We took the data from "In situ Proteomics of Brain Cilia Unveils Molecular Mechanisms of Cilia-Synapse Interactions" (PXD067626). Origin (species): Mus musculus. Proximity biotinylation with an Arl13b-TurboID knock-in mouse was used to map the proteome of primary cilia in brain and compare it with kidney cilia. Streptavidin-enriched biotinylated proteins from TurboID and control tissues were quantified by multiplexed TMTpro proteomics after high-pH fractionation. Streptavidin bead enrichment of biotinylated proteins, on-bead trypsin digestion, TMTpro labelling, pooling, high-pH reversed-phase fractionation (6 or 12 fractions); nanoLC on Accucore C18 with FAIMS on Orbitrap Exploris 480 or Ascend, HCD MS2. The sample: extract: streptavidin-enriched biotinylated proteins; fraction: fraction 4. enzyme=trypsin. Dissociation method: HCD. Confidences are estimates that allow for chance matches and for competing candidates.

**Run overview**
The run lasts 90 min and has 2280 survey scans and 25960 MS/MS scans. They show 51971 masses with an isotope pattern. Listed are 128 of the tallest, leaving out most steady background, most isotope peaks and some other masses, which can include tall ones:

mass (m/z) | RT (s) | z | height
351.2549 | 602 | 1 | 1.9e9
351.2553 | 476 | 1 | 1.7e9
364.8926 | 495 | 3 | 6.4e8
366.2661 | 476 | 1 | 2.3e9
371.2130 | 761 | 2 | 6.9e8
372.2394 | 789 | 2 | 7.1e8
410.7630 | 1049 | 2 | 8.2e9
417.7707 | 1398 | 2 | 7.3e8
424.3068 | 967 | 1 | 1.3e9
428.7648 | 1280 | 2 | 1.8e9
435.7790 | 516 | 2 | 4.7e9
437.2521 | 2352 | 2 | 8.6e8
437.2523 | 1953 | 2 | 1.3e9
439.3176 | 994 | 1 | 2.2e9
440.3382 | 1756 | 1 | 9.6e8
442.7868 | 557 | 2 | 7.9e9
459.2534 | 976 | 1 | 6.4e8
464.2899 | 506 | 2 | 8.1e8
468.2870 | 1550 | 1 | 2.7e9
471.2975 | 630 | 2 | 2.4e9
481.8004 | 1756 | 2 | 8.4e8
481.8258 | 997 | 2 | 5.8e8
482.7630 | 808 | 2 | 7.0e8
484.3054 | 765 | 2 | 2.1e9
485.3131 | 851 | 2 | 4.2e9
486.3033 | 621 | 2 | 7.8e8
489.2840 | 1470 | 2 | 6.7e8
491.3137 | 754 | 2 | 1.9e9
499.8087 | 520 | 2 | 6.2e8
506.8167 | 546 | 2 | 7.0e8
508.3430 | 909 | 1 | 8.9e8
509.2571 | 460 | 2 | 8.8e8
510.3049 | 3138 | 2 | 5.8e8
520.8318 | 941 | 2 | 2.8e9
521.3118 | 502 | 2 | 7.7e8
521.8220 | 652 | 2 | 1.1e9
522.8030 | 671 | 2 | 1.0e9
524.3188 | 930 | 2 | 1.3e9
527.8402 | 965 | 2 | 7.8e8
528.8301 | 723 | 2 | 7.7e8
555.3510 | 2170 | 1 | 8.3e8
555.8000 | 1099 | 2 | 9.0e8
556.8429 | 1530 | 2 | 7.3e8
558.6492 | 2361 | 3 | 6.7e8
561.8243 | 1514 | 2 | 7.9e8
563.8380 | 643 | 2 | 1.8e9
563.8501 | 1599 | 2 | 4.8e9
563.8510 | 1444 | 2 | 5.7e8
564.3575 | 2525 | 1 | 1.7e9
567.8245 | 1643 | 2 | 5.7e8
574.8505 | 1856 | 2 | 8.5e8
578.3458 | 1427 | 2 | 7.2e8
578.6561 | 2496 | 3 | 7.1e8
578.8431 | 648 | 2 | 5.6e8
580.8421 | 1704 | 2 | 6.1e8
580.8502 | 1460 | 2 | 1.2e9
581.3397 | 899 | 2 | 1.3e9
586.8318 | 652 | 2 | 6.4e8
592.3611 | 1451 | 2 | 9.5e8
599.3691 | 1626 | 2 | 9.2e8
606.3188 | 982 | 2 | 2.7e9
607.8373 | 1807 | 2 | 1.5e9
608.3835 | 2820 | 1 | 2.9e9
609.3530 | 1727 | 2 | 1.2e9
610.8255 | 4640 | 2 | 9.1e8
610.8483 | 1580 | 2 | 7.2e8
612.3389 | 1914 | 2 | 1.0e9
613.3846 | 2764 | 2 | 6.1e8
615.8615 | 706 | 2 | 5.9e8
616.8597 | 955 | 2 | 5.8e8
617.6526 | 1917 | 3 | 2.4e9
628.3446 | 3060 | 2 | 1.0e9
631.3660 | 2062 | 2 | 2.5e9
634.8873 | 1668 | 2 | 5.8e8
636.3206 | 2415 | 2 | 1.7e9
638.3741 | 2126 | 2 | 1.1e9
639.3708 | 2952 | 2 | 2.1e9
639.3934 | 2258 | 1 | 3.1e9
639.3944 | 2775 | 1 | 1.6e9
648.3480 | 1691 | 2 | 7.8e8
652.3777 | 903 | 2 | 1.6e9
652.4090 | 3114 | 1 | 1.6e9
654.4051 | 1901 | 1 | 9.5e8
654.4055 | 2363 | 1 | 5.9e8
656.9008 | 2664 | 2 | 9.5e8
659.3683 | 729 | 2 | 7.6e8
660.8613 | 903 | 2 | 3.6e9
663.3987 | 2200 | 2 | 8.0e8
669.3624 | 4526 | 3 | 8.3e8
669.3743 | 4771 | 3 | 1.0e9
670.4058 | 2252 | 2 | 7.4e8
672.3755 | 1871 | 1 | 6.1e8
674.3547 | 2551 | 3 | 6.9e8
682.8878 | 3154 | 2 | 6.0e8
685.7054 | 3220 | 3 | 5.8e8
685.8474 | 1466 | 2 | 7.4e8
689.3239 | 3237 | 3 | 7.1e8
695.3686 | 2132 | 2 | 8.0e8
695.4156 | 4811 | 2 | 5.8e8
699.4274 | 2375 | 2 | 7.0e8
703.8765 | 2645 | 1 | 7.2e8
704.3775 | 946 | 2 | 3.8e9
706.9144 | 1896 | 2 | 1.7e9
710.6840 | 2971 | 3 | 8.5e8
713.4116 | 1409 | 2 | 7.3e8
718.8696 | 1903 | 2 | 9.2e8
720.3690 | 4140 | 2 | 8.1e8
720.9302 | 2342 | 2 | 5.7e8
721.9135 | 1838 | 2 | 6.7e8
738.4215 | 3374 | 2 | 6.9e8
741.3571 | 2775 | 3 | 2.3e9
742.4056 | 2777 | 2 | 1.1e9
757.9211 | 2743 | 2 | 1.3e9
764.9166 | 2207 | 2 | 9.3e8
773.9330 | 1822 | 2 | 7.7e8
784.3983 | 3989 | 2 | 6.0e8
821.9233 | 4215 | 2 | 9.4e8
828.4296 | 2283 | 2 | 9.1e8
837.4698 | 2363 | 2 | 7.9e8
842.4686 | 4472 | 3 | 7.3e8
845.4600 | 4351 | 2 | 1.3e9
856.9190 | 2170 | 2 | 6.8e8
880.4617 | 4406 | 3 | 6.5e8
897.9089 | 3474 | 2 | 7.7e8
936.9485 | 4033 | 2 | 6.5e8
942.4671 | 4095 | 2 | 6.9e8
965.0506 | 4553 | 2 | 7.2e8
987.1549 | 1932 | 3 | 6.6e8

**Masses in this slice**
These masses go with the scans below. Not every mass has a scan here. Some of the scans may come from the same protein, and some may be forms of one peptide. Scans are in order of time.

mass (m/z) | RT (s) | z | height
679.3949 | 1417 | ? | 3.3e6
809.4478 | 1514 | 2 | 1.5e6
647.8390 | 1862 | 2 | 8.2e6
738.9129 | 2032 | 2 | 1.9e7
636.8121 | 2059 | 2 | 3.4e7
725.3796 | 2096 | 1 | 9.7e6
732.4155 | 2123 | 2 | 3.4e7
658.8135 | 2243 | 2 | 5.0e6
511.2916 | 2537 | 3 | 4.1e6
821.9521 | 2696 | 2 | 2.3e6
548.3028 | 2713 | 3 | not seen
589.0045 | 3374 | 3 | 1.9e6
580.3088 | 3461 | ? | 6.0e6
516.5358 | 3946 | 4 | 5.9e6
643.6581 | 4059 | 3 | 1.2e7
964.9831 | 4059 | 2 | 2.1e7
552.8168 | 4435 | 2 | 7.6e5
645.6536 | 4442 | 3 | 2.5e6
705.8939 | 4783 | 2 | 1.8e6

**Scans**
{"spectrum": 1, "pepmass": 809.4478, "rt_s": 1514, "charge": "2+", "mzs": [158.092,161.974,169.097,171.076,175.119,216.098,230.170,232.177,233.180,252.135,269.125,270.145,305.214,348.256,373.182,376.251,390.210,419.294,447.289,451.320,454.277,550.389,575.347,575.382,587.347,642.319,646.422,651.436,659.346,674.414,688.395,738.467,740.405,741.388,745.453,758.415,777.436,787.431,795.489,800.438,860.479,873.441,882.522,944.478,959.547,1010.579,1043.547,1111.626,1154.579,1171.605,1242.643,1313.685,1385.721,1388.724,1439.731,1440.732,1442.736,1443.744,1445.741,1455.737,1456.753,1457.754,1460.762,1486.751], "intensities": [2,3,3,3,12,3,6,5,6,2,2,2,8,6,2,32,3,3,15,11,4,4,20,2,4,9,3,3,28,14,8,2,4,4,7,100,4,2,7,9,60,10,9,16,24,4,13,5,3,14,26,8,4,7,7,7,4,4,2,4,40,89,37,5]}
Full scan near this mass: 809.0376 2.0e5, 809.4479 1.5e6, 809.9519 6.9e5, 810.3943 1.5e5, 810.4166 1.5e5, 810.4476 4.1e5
Fragment ions: 175.119 y1, 390.210 y3, 659.346 y6, 758.415 y7, 873.441 y8, 944.478 y9, 1043.547 y10, 1171.605 y11, 1242.643 y12, 376.251 b1, 447.289 b2, 575.347 b3, 674.414 b4, 745.453 b5, 860.479 b6, 959.547 b7, 158.092 y1-NH3, 373.182 y3-NH3, 642.319 y6-NH3, 740.405 y7-H2O, 741.388 y7-NH3, 1154.579 y11-NH3, 348.256 a1, 419.294 a2, 646.422 a4, 800.438 precursor-H2O(2+), 169.097 int. PA, 216.098 int. SQ, 252.135 int. PAT-H2O, 270.145 int. PAT, 305.214 intact tag
Peptide: (tmtpro)-AAQVADVPATSQR (99%)

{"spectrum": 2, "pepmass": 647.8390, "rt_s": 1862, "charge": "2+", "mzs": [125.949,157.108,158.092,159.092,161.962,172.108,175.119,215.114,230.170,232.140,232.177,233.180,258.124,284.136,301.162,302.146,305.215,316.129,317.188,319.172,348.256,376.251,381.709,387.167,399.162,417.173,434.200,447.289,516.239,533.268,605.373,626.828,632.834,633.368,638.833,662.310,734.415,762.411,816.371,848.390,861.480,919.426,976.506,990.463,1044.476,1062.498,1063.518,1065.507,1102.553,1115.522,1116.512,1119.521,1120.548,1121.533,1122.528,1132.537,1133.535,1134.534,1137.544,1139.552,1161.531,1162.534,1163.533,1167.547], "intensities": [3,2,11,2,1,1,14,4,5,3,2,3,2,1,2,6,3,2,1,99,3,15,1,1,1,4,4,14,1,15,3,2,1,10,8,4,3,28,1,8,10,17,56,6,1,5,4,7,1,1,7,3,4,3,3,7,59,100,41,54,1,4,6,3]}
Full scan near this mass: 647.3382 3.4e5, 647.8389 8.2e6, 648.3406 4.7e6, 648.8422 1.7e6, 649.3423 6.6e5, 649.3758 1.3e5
Fragment ions: 175.119 y1, 232.140 y2, 319.172 y3, 434.200 y4, 533.268 y5, 662.310 y6, 848.390 y7, 919.426 y8, 376.251 b1, 447.289 b2, 633.368 b3, 762.411 b4, 861.480 b5, 976.506 b6, 157.108 y1-H2O, 158.092 y1-NH3, 215.114 y2-NH3, 301.162 y3-H2O, 302.146 y3-NH3, 417.173 y4-NH3, 516.239 y5-NH3, 1102.553 b8-H2O, 348.256 a1, 605.373 a3, 734.415 a4, 638.833 precursor-H2O(2+), 258.124 int. AW, 316.129 int. WE, 387.167 int. AWE, 159.092 imm(W), 305.215 intact tag
Peptide: (tmtpro)-AAWEVDSGR (99%)

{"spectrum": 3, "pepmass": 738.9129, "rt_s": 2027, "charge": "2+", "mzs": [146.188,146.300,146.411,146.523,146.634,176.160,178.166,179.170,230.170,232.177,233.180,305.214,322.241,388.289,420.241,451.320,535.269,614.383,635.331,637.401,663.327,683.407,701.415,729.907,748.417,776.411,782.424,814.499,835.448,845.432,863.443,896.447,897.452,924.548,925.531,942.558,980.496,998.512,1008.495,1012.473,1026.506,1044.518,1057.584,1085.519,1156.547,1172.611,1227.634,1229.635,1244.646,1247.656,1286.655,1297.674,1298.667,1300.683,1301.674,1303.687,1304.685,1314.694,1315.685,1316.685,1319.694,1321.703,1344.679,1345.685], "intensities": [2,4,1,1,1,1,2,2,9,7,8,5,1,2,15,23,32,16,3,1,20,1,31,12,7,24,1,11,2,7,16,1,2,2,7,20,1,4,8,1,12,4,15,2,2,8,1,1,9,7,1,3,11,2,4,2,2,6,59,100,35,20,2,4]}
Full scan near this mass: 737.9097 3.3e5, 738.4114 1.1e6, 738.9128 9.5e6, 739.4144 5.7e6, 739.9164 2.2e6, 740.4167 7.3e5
Fragment ions: 451.320 y1, 614.383 y2, 701.415 y3, 814.499 y4, 942.558 y5, 1057.584 y6, 420.241 b1, 535.269 b2, 663.327 b3, 776.411 b4, 863.443 b5, 1026.506 b6, 683.407 y3-H2O, 924.548 y5-H2O, 925.531 y5-NH3, 845.432 b5-H2O, 1008.495 b6-H2O, 635.331 a3, 748.417 a4, 835.448 a5, 998.512 a6, 729.907 precursor-H2O(2+), 305.214 intact tag
Peptide: (tmtpro)-DDQLSYK(tmtpro) (99%)

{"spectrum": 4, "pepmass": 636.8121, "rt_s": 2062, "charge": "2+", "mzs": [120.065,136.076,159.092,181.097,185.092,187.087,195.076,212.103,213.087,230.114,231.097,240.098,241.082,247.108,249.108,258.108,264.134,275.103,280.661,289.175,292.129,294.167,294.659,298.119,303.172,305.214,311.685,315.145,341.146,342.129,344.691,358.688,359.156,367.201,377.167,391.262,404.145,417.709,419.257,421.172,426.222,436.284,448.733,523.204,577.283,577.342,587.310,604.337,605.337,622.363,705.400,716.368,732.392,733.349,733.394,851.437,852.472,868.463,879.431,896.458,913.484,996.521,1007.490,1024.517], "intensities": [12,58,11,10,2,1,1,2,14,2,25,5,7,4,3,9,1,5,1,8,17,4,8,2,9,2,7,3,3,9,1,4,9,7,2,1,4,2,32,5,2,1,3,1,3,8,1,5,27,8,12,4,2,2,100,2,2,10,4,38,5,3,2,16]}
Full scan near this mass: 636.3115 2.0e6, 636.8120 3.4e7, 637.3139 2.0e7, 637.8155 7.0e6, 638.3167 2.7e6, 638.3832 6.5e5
Fragment ions: 120.065 y1, 249.108 y2, 377.167 y3, 419.257 b1, 605.337 b2, 733.394 b3, 896.458 b4, 1024.517 b5, 231.097 y2-H2O, 359.156 y3-H2O, 523.204 y4-NH3, 716.368 b3-NH3, 879.431 b4-NH3, 1007.490 b5-NH3, 391.262 a1, 577.342 a2, 705.400 a3, 868.463 a4, 996.521 a5, 230.114 int. QE-CO, 240.098 int. QE-H2O, 258.108 int. QE, 264.134 int. QY-CO, 292.129 int. QY, 315.145 int. WQ, 421.172 int. YQE, 136.076 imm(Y), 159.092 imm(W), 305.214 intact tag
Peptide: (tmtpro)-NWQYQET (99%)

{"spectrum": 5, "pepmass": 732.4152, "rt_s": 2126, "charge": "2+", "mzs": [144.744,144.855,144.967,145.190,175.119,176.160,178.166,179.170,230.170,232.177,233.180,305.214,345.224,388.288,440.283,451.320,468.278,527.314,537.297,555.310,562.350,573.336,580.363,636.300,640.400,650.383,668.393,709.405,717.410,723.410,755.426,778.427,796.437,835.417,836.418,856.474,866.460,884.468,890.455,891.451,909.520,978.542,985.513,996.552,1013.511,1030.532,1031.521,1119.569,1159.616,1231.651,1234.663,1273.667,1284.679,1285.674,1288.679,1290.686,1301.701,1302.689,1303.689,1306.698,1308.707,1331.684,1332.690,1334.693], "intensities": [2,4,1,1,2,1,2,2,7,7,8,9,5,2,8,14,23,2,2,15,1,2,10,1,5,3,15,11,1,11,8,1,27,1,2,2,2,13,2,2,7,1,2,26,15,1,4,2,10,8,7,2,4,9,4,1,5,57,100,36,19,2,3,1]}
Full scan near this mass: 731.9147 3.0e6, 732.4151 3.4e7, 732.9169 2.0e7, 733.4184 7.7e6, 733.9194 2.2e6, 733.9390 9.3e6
Fragment ions: 451.320 y1, 580.363 y2, 709.405 y3, 796.437 y4, 909.520 y5, 996.552 y6, 468.278 b1, 555.310 b2, 668.393 b3, 755.426 b4, 884.468 b5, 1013.511 b6, 562.350 y2-H2O, 778.427 y4-H2O, 978.542 y6-H2O, 537.297 b2-H2O, 650.383 b3-H2O, 866.460 b5-H2O, 440.283 a1, 527.314 a2, 640.400 a3, 856.474 a5, 985.513 a6, 723.410 precursor-H2O(2+), 305.214 intact tag
Peptide: (tmtpro)-YSISEEK(tmtpro) (99%)

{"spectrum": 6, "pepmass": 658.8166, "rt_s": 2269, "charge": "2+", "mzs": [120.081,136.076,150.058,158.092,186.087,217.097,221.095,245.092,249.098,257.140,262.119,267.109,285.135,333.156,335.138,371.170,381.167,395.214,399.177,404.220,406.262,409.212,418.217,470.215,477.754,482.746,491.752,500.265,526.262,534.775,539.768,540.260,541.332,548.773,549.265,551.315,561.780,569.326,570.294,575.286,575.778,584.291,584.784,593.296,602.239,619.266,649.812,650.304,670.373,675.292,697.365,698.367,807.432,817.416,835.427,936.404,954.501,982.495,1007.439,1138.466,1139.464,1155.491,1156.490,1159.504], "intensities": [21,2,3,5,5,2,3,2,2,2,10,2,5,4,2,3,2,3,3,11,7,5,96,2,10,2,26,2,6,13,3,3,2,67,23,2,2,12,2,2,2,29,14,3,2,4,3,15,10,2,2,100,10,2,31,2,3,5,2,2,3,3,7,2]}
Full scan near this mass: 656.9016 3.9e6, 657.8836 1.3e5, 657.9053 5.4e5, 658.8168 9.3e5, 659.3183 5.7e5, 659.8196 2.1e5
Fragment ions: 150.058 y1, 221.095 y2, 335.138 y3, 619.266 y5, 406.262 b1, 569.326 b2, 698.367 b3, 835.427 b4, 418.217 b4(2+), 982.495 b5, 491.752 b5(2+), 548.773 b6(2+), 584.291 b7(2+), 602.239 y5-NH3, 551.315 b2-H2O, 817.416 b4-H2O, 409.212 b4-H2O(2+), 482.746 b5-H2O(2+), 539.768 b6-H2O(2+), 540.260 b6-NH3(2+), 575.286 b7-H2O(2+), 575.778 b7-NH3(2+), 541.332 a2, 670.373 a3, 807.432 a4, 954.501 a5, 649.812 precursor-H2O(2+), 650.304 precursor-NH3(2+), 158.092 int. NA-CO, 186.087 int. NA, 249.098 int. EH-H2O, 257.140 int. HF-CO, 262.119 int. FN, 267.109 int. EH, 285.135 int. HF, 333.156 int. FNA, 399.177 int. HFN, 470.215 int. HFNA, 120.081 imm(F), 136.076 imm(Y)
Peptide: (tmtpro)-TYEHFNAM (99%)

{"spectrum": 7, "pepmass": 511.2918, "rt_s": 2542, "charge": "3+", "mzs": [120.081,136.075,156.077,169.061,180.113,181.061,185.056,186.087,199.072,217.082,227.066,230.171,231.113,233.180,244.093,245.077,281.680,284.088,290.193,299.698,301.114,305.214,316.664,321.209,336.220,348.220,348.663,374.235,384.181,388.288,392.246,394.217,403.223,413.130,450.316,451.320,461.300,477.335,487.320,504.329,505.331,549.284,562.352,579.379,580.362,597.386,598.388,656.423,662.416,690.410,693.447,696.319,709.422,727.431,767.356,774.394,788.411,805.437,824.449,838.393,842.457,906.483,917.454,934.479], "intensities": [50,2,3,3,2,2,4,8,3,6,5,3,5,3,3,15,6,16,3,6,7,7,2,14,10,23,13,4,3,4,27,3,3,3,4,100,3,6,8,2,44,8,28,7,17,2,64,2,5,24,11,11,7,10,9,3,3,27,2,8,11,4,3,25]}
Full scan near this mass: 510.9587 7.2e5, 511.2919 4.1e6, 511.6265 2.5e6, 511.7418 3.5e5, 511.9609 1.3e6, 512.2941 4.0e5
Fragment ions: 451.320 y1, 598.388 y2, 299.698 y2(2+), 727.431 y3, 842.457 y4, 392.246 b1, 505.331 b2, 562.352 b3, 690.410 b4, 805.437 b5, 934.479 b6, 709.422 y3-H2O, 824.449 y4-H2O, 487.320 b2-H2O, 788.411 b5-NH3, 917.454 b6-NH3, 477.335 a2, 662.416 a4, 906.483 a6, 186.087 int. GQ, 217.082 int. DE-CO, 227.066 int. DE-H2O, 244.093 int. QD, 245.077 int. DE, 301.114 int. GQD, 120.081 imm(F), 305.214 intact tag
Peptide: (tmtpro)-SIGQDEFK(tmtpro) (99%)

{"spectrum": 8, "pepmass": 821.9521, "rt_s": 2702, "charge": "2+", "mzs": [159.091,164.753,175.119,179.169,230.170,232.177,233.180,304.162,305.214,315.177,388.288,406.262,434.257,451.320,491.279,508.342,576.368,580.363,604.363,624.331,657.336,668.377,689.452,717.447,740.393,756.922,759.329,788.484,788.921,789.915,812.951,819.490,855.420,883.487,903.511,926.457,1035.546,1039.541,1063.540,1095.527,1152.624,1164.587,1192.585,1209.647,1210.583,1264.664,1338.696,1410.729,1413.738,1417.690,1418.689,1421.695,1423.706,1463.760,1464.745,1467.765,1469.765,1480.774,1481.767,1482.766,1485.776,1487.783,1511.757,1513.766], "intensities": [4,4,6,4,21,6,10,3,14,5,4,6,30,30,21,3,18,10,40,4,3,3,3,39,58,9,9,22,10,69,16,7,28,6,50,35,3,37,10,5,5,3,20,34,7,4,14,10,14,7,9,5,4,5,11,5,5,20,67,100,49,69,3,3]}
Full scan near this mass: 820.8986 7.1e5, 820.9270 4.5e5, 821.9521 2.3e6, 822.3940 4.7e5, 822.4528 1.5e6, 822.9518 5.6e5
Fragment ions: 451.320 y1, 580.363 y2, 740.393 y3, 855.420 y4, 926.457 y5, 1039.541 y6, 1152.624 y7, 1209.647 y8, 434.257 b1, 491.279 b2, 604.363 b3, 717.447 b4, 788.484 b5, 903.511 b6, 1063.540 b7, 1192.585 b8, 406.262 a1, 576.368 a3, 689.452 a4, 1035.546 a7, 1164.587 a8, 812.951 precursor-H2O(2+), 305.214 intact tag
Peptide: (tmtpro)-EGILADC(cam)EK(tmtpro) (99%)

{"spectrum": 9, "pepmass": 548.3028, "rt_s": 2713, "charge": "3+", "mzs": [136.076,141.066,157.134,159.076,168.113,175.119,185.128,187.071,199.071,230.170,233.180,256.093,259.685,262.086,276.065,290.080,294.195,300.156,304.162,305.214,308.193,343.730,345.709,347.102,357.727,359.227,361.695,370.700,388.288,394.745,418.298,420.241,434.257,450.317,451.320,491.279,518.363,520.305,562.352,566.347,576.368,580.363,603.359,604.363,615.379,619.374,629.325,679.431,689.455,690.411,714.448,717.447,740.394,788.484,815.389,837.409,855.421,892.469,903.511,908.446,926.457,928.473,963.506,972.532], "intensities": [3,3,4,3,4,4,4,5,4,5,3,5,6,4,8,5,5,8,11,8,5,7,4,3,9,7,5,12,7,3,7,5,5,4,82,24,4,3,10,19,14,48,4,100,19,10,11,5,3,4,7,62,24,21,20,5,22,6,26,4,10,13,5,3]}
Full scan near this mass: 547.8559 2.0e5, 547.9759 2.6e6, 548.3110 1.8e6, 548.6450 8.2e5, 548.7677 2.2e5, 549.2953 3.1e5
Same neutral mass as scan 8, at another charge and at about the same time. Shared peaks include that scan's b4, b5, b6, y1, y2, y3, y4 and y5.
Fragment ions: 451.320 y1, 580.363 y2, 740.394 y3, 370.700 y3(2+), 855.421 y4, 926.457 y5, 434.257 b1, 491.279 b2, 604.363 b3, 717.447 b4, 788.484 b5, 903.511 b6, 562.352 y2-H2O, 361.695 y3-H2O(2+), 837.409 y4-H2O, 908.446 y5-H2O, 576.368 a3, 689.455 a4, 157.134 int. LA-CO, 159.076 int. AD-CO, 185.128 int. LA, 187.071 int. AD, 262.086 int. C(cam)E-CO, 276.065 int. DC(cam), 290.080 int. C(cam)E, 300.156 int. LAD, 347.102 int. ADC(cam), 305.214 intact tag
Peptide: (tmtpro)-EGILADC(cam)EK(tmtpro) (99%)

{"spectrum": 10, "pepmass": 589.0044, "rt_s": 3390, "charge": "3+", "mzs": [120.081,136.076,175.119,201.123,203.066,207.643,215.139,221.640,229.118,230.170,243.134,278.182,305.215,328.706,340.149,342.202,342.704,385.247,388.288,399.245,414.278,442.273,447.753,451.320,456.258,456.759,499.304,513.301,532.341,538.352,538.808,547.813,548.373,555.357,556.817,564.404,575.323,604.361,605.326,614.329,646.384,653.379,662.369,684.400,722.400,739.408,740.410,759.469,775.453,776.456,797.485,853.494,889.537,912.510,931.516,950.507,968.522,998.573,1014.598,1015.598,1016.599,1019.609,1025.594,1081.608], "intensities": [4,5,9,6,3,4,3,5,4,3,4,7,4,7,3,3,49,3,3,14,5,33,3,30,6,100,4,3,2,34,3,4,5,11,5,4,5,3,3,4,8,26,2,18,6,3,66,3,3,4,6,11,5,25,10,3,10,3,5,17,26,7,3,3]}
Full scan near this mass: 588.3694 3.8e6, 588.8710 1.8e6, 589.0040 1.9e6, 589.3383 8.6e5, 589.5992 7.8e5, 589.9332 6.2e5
Fragment ions: 451.320 y1, 538.352 y2, 653.379 y3, 740.410 y4, 853.494 y5, 968.522 y6, 1081.608 y7, 662.369 y9(2+), 442.273 b1, 221.640 b1(2+), 555.357 b2, 278.182 b2(2+), 684.400 b3, 342.704 b3(2+), 797.485 b4, 399.245 b4(2+), 912.510 b5, 456.759 b5(2+), 1025.594 b6, 513.301 b6(2+), 556.817 b7(2+), 614.329 b8(2+), 722.400 y4-H2O, 950.507 y6-H2O, 447.753 b5-H2O(2+), 547.813 b7-H2O(2+), 605.326 b8-H2O(2+), 414.278 a1, 201.123 int. IS, 203.066 int. SD, 215.139 int. LE-CO, 229.118 int. LD, 243.134 int. LE, 342.202 int. LDI, 305.215 intact tag
Peptide: (tmtpro)-HLELDISDSK(tmtpro) (99%)

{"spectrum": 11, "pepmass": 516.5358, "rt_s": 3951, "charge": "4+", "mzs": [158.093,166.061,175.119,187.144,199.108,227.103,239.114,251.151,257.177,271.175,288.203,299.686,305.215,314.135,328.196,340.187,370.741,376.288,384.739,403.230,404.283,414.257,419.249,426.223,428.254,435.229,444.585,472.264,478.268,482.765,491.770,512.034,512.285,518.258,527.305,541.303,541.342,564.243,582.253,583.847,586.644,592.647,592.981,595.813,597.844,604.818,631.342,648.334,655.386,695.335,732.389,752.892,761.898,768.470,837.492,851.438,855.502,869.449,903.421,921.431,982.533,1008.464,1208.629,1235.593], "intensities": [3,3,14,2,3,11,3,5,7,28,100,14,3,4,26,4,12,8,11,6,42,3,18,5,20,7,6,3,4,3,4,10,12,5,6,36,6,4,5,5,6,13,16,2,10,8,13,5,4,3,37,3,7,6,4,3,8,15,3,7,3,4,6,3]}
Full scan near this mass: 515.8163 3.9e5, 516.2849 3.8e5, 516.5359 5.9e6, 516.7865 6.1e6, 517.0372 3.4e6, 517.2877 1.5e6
Fragment ions: 175.119 y1, 288.203 y2, 403.230 y3, 518.258 y4, 631.342 y5, 732.389 y6, 869.449 y7, 435.229 y7(2+), 982.533 y8, 491.770 y8(2+), 1208.629 y10, 604.818 y10(2+), 648.334 y11(2+), 761.898 y14(2+), 404.283 b1, 541.342 b2, 271.175 b2(2+), 299.686 b3(2+), 655.386 b4, 328.196 b4(2+), 768.470 b5, 384.739 b5(2+), 855.502 b6, 428.254 b6(2+), 541.303 b8(2+), 597.844 b9(2+), 444.585 b10(3+), 478.268 b11(3+), 592.647 b14(3+), 158.093 y1-NH3, 851.438 y7-H2O, 426.223 y7-H2O(2+), 482.765 y8-H2O(2+), 595.813 y10-H2O(2+), 752.892 y14-H2O(2+), 837.492 b6-H2O, 419.249 b6-H2O(2+), 376.288 a1, 512.034 precursor-H2O(4+), 512.285 precursor-NH3(4+), 199.108 int. PE-CO, 227.103 int. PE, 239.114 int. HT, 251.151 int. IH, 314.135 int. SPE, 340.187 int. PEI, 305.215 intact tag, 592.981 b14(3+) 13C
Peptide: (tmtpro)-VHGGLSPEIHTLDDIR (99%)

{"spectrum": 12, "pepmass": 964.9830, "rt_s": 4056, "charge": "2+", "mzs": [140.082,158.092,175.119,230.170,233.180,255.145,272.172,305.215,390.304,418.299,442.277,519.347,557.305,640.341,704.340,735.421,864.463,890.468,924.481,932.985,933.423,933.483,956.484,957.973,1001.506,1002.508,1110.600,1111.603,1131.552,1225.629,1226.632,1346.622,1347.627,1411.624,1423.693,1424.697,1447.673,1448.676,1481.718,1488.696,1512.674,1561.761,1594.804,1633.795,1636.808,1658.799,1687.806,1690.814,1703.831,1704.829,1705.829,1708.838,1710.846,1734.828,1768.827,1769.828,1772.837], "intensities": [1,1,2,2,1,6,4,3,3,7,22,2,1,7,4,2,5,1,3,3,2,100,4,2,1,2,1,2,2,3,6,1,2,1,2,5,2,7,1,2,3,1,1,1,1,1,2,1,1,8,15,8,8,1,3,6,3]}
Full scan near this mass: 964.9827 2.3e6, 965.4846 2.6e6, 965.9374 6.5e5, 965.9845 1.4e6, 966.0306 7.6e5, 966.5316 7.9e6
Fragment ions: 175.119 y1, 272.172 y2, 442.277 y4, 557.305 y5, 704.340 y6, 418.299 b1, 519.347 b2, 735.421 b4, 864.463 b5, 1110.600 b7, 1225.629 b8, 158.092 y1-NH3, 255.145 y2-NH3, 640.341 y6-CH4SO, 1001.506 y9-CH4SO, 1346.622 y12-CH4SO, 1447.673 y13-CH4SO, 1423.693 b10-CH4SO, 390.304 a1, 932.985 precursor-CH4SO(2+), 305.215 intact tag, 1111.603 b7 13C
Peptide: (tmtpro)-LTSEEVFDM(ox)DGIPR (99%)

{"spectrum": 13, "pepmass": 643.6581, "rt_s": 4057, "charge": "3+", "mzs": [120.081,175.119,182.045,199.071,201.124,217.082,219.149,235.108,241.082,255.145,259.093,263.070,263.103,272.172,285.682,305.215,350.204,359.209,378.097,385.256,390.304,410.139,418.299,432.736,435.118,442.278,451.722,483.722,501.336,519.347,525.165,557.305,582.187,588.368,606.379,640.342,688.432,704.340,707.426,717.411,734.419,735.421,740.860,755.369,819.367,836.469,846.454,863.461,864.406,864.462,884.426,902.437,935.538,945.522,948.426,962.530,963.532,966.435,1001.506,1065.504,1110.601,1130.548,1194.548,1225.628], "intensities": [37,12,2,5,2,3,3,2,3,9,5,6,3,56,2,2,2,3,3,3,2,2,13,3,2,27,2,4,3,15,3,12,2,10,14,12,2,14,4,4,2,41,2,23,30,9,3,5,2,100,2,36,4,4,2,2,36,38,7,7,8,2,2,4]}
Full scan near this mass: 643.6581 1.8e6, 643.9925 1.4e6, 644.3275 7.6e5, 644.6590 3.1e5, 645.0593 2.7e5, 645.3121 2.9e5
The same neutral mass as scan 12, at another charge and at about the same time. Shared peaks include that scan's b5, b7, b8, y1, y2, y4, y5 and y6.
Fragment ions: 175.119 y1, 272.172 y2, 385.256 y3, 442.278 y4, 557.305 y5, 704.340 y6, 819.367 y7, 966.435 y8, 483.722 y8(2+), 1065.504 y9, 1194.548 y10, 418.299 b1, 519.347 b2, 606.379 b3, 735.421 b4, 864.462 b5, 963.532 b6, 1110.601 b7, 1225.628 b8, 255.145 y2-NH3, 640.342 y6-CH4SO, 755.369 y7-CH4SO, 902.437 y8-CH4SO, 948.426 y8-H2O, 451.722 y8-CH4SO(2+), 1001.506 y9-CH4SO, 1130.548 y10-CH4SO, 501.336 b2-H2O, 588.368 b3-H2O, 717.411 b4-H2O, 846.454 b5-H2O, 945.522 b6-H2O, 390.304 a1, 707.426 a4, 836.469 a5, 935.538 a6, 199.071 int. SE-H2O, 217.082 int. SE, 235.108 int. FD-CO, 241.082 int. EE-H2O, 259.093 int. EE, 263.070 int. DM(ox), 263.103 int. FD, 378.097 int. DM(ox)D, 410.139 int. FDM(ox), 435.118 int. DM(ox)DG, 525.165 int. FDM(ox)D, 120.081 imm(F), 305.215 intact tag
Peptide: (tmtpro)-LTSEEVFDM(ox)DGIPR (99%)

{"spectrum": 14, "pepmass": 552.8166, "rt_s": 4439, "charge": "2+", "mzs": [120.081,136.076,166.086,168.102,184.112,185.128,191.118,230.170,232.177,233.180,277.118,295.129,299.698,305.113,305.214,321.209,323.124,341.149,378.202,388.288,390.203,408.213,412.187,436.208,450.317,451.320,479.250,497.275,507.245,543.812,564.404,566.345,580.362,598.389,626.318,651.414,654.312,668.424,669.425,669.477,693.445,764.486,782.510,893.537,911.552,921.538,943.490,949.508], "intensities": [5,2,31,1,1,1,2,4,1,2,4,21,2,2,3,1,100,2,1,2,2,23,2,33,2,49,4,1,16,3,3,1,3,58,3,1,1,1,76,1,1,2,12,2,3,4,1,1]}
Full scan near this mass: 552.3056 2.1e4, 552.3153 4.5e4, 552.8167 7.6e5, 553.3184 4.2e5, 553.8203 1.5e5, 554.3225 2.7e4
Fragment ions: none made
Peptide: not identified

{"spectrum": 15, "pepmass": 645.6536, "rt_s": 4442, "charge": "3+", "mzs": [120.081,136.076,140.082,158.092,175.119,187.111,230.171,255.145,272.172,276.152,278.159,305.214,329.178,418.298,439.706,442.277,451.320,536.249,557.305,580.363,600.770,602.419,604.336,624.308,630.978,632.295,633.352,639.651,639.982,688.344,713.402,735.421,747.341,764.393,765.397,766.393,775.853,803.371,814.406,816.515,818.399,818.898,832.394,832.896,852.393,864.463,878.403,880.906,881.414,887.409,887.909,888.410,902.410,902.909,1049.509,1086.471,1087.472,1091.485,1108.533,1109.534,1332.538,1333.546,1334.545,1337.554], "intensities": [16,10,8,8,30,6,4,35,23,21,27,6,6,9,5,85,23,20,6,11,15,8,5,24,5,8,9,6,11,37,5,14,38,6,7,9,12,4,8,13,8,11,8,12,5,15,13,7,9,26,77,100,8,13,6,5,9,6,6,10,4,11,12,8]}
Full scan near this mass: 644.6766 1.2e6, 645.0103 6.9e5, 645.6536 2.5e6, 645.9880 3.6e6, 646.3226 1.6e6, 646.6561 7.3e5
Relative to scan 13, this peptide measures about 5.99 Da heavier. The peaks in common include scan 13's b1, b4, y1, y2, y4 and y5.
Fragment ions: 175.119 y1, 272.172 y2, 442.277 y4, 557.305 y5, 688.344 y6, 803.371 y7, 1049.509 y9, 600.770 y10(2+), 418.298 b1, 735.421 b4, 158.092 y1-NH3, 255.145 y2-NH3, 639.651 precursor-H2O(3+), 639.982 precursor-NH3(3+), 120.081 imm(F), 305.214 intact tag
Peptide: (tmtpro)-LTSEEVFDMDGIPR and a sodium ion in place of a proton (+21.982 Da), position not fixed by the fragments (90%)

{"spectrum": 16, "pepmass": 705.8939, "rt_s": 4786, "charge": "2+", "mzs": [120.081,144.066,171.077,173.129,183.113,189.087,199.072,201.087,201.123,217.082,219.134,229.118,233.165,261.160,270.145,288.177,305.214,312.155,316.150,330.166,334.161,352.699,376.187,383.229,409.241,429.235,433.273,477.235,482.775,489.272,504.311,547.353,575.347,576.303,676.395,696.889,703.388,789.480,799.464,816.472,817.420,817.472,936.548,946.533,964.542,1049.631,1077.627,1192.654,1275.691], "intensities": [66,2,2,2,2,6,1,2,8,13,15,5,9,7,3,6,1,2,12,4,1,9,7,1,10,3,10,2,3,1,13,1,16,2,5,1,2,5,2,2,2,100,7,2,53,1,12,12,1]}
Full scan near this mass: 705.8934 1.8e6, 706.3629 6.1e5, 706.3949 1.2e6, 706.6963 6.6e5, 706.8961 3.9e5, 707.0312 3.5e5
Fragment ions: 219.134 y2, 334.161 y3, 433.273 b1, 504.311 b2, 575.347 b3, 817.472 b5, 964.542 b6, 1077.627 b7, 1192.654 b8, 201.123 y2-H2O, 316.150 y3-H2O, 429.235 y4-H2O, 576.303 y5-H2O, 799.464 b5-H2O, 946.533 b6-H2O, 1275.691 b9-H2O, 547.353 a3, 789.480 a5, 936.548 a6, 1049.631 a7, 696.889 precursor-H2O(2+), 189.087 int. DT-CO, 199.072 int. DT-H2O, 201.087 int. AE, 217.082 int. DT, 229.118 int. LD, 233.165 int. LF-CO, 261.160 int. LF, 312.155 int. LDT-H2O, 330.166 int. LDT, 376.187 int. FLD, 477.235 int. FLDT, 489.272 int. LFLD, 120.081 imm(F), 305.214 intact tag
Peptide: (tmtpro)-QAAELFLDTV (99%)

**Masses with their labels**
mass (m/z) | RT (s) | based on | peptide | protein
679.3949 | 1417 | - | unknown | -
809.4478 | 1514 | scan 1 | (tmtpro)-AAQVADVPATSQR | Ccdc22
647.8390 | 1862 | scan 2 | (tmtpro)-AAWEVDSGR | Acadm
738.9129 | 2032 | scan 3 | (tmtpro)-DDQLSYK(tmtpro) | Micu3
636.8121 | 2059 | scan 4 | (tmtpro)-NWQYQET | Psmd6
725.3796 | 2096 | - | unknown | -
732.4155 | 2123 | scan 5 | (tmtpro)-YSISEEK(tmtpro) | Micu3
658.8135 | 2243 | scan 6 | (tmtpro)-TYEHFNAM | Por
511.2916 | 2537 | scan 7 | (tmtpro)-SIGQDEFK(tmtpro) | Micu3
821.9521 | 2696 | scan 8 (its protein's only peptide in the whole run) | (tmtpro)-EGILADC(cam)EK(tmtpro) | Slc7a14 (rests on one peptide)
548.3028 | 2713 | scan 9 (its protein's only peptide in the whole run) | (tmtpro)-EGILADC(cam)EK(tmtpro) | Slc7a14 (rests on one peptide)
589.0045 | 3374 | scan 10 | (tmtpro)-HLELDISDSK(tmtpro) | Por
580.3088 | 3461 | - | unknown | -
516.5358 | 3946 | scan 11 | (tmtpro)-VHGGLSPEIHTLDDIR | Ppp3cb
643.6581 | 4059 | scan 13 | (tmtpro)-LTSEEVFDM(ox)DGIPR | Ppp3cb
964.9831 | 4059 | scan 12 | (tmtpro)-LTSEEVFDM(ox)DGIPR | Ppp3cb
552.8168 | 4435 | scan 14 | unknown | -
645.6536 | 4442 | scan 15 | (tmtpro)-LTSEEVFDMDGIPR and a sodium ion in place of a proton (+21.982 Da), position not fixed by the fragments | Ppp3cb
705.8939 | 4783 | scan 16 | (tmtpro)-QAAELFLDTV | Psmd6

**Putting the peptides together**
- Scans 3, 5 and 7: 3 peptides of Calcium uptake protein 3, mitochondrial (Micu3, Q9CTY5). These scans cover residues 406-412, 445-452 and 480-486 of its 523 residues.
- Scans 4 and 16: 2 peptides of 26S proteasome non-ATPase regulatory subunit 6 (Psmd6, Q99JI4). These scans cover residues 196-205 and 363-369 of its 389 residues.
- Scans 6 and 10: 2 peptides of NADPH--cytochrome P450 reductase (Por, P37040). These scans cover residues 177-184 and 302-311 of its 678 residues.
- Scans 11, 12, 13 and 15: 2 peptides of Serine/threonine-protein phosphatase 2B catalytic subunit beta isoform (Ppp3cb, P48453). These scans cover residues 38-51 and 207-222 of its 525 residues.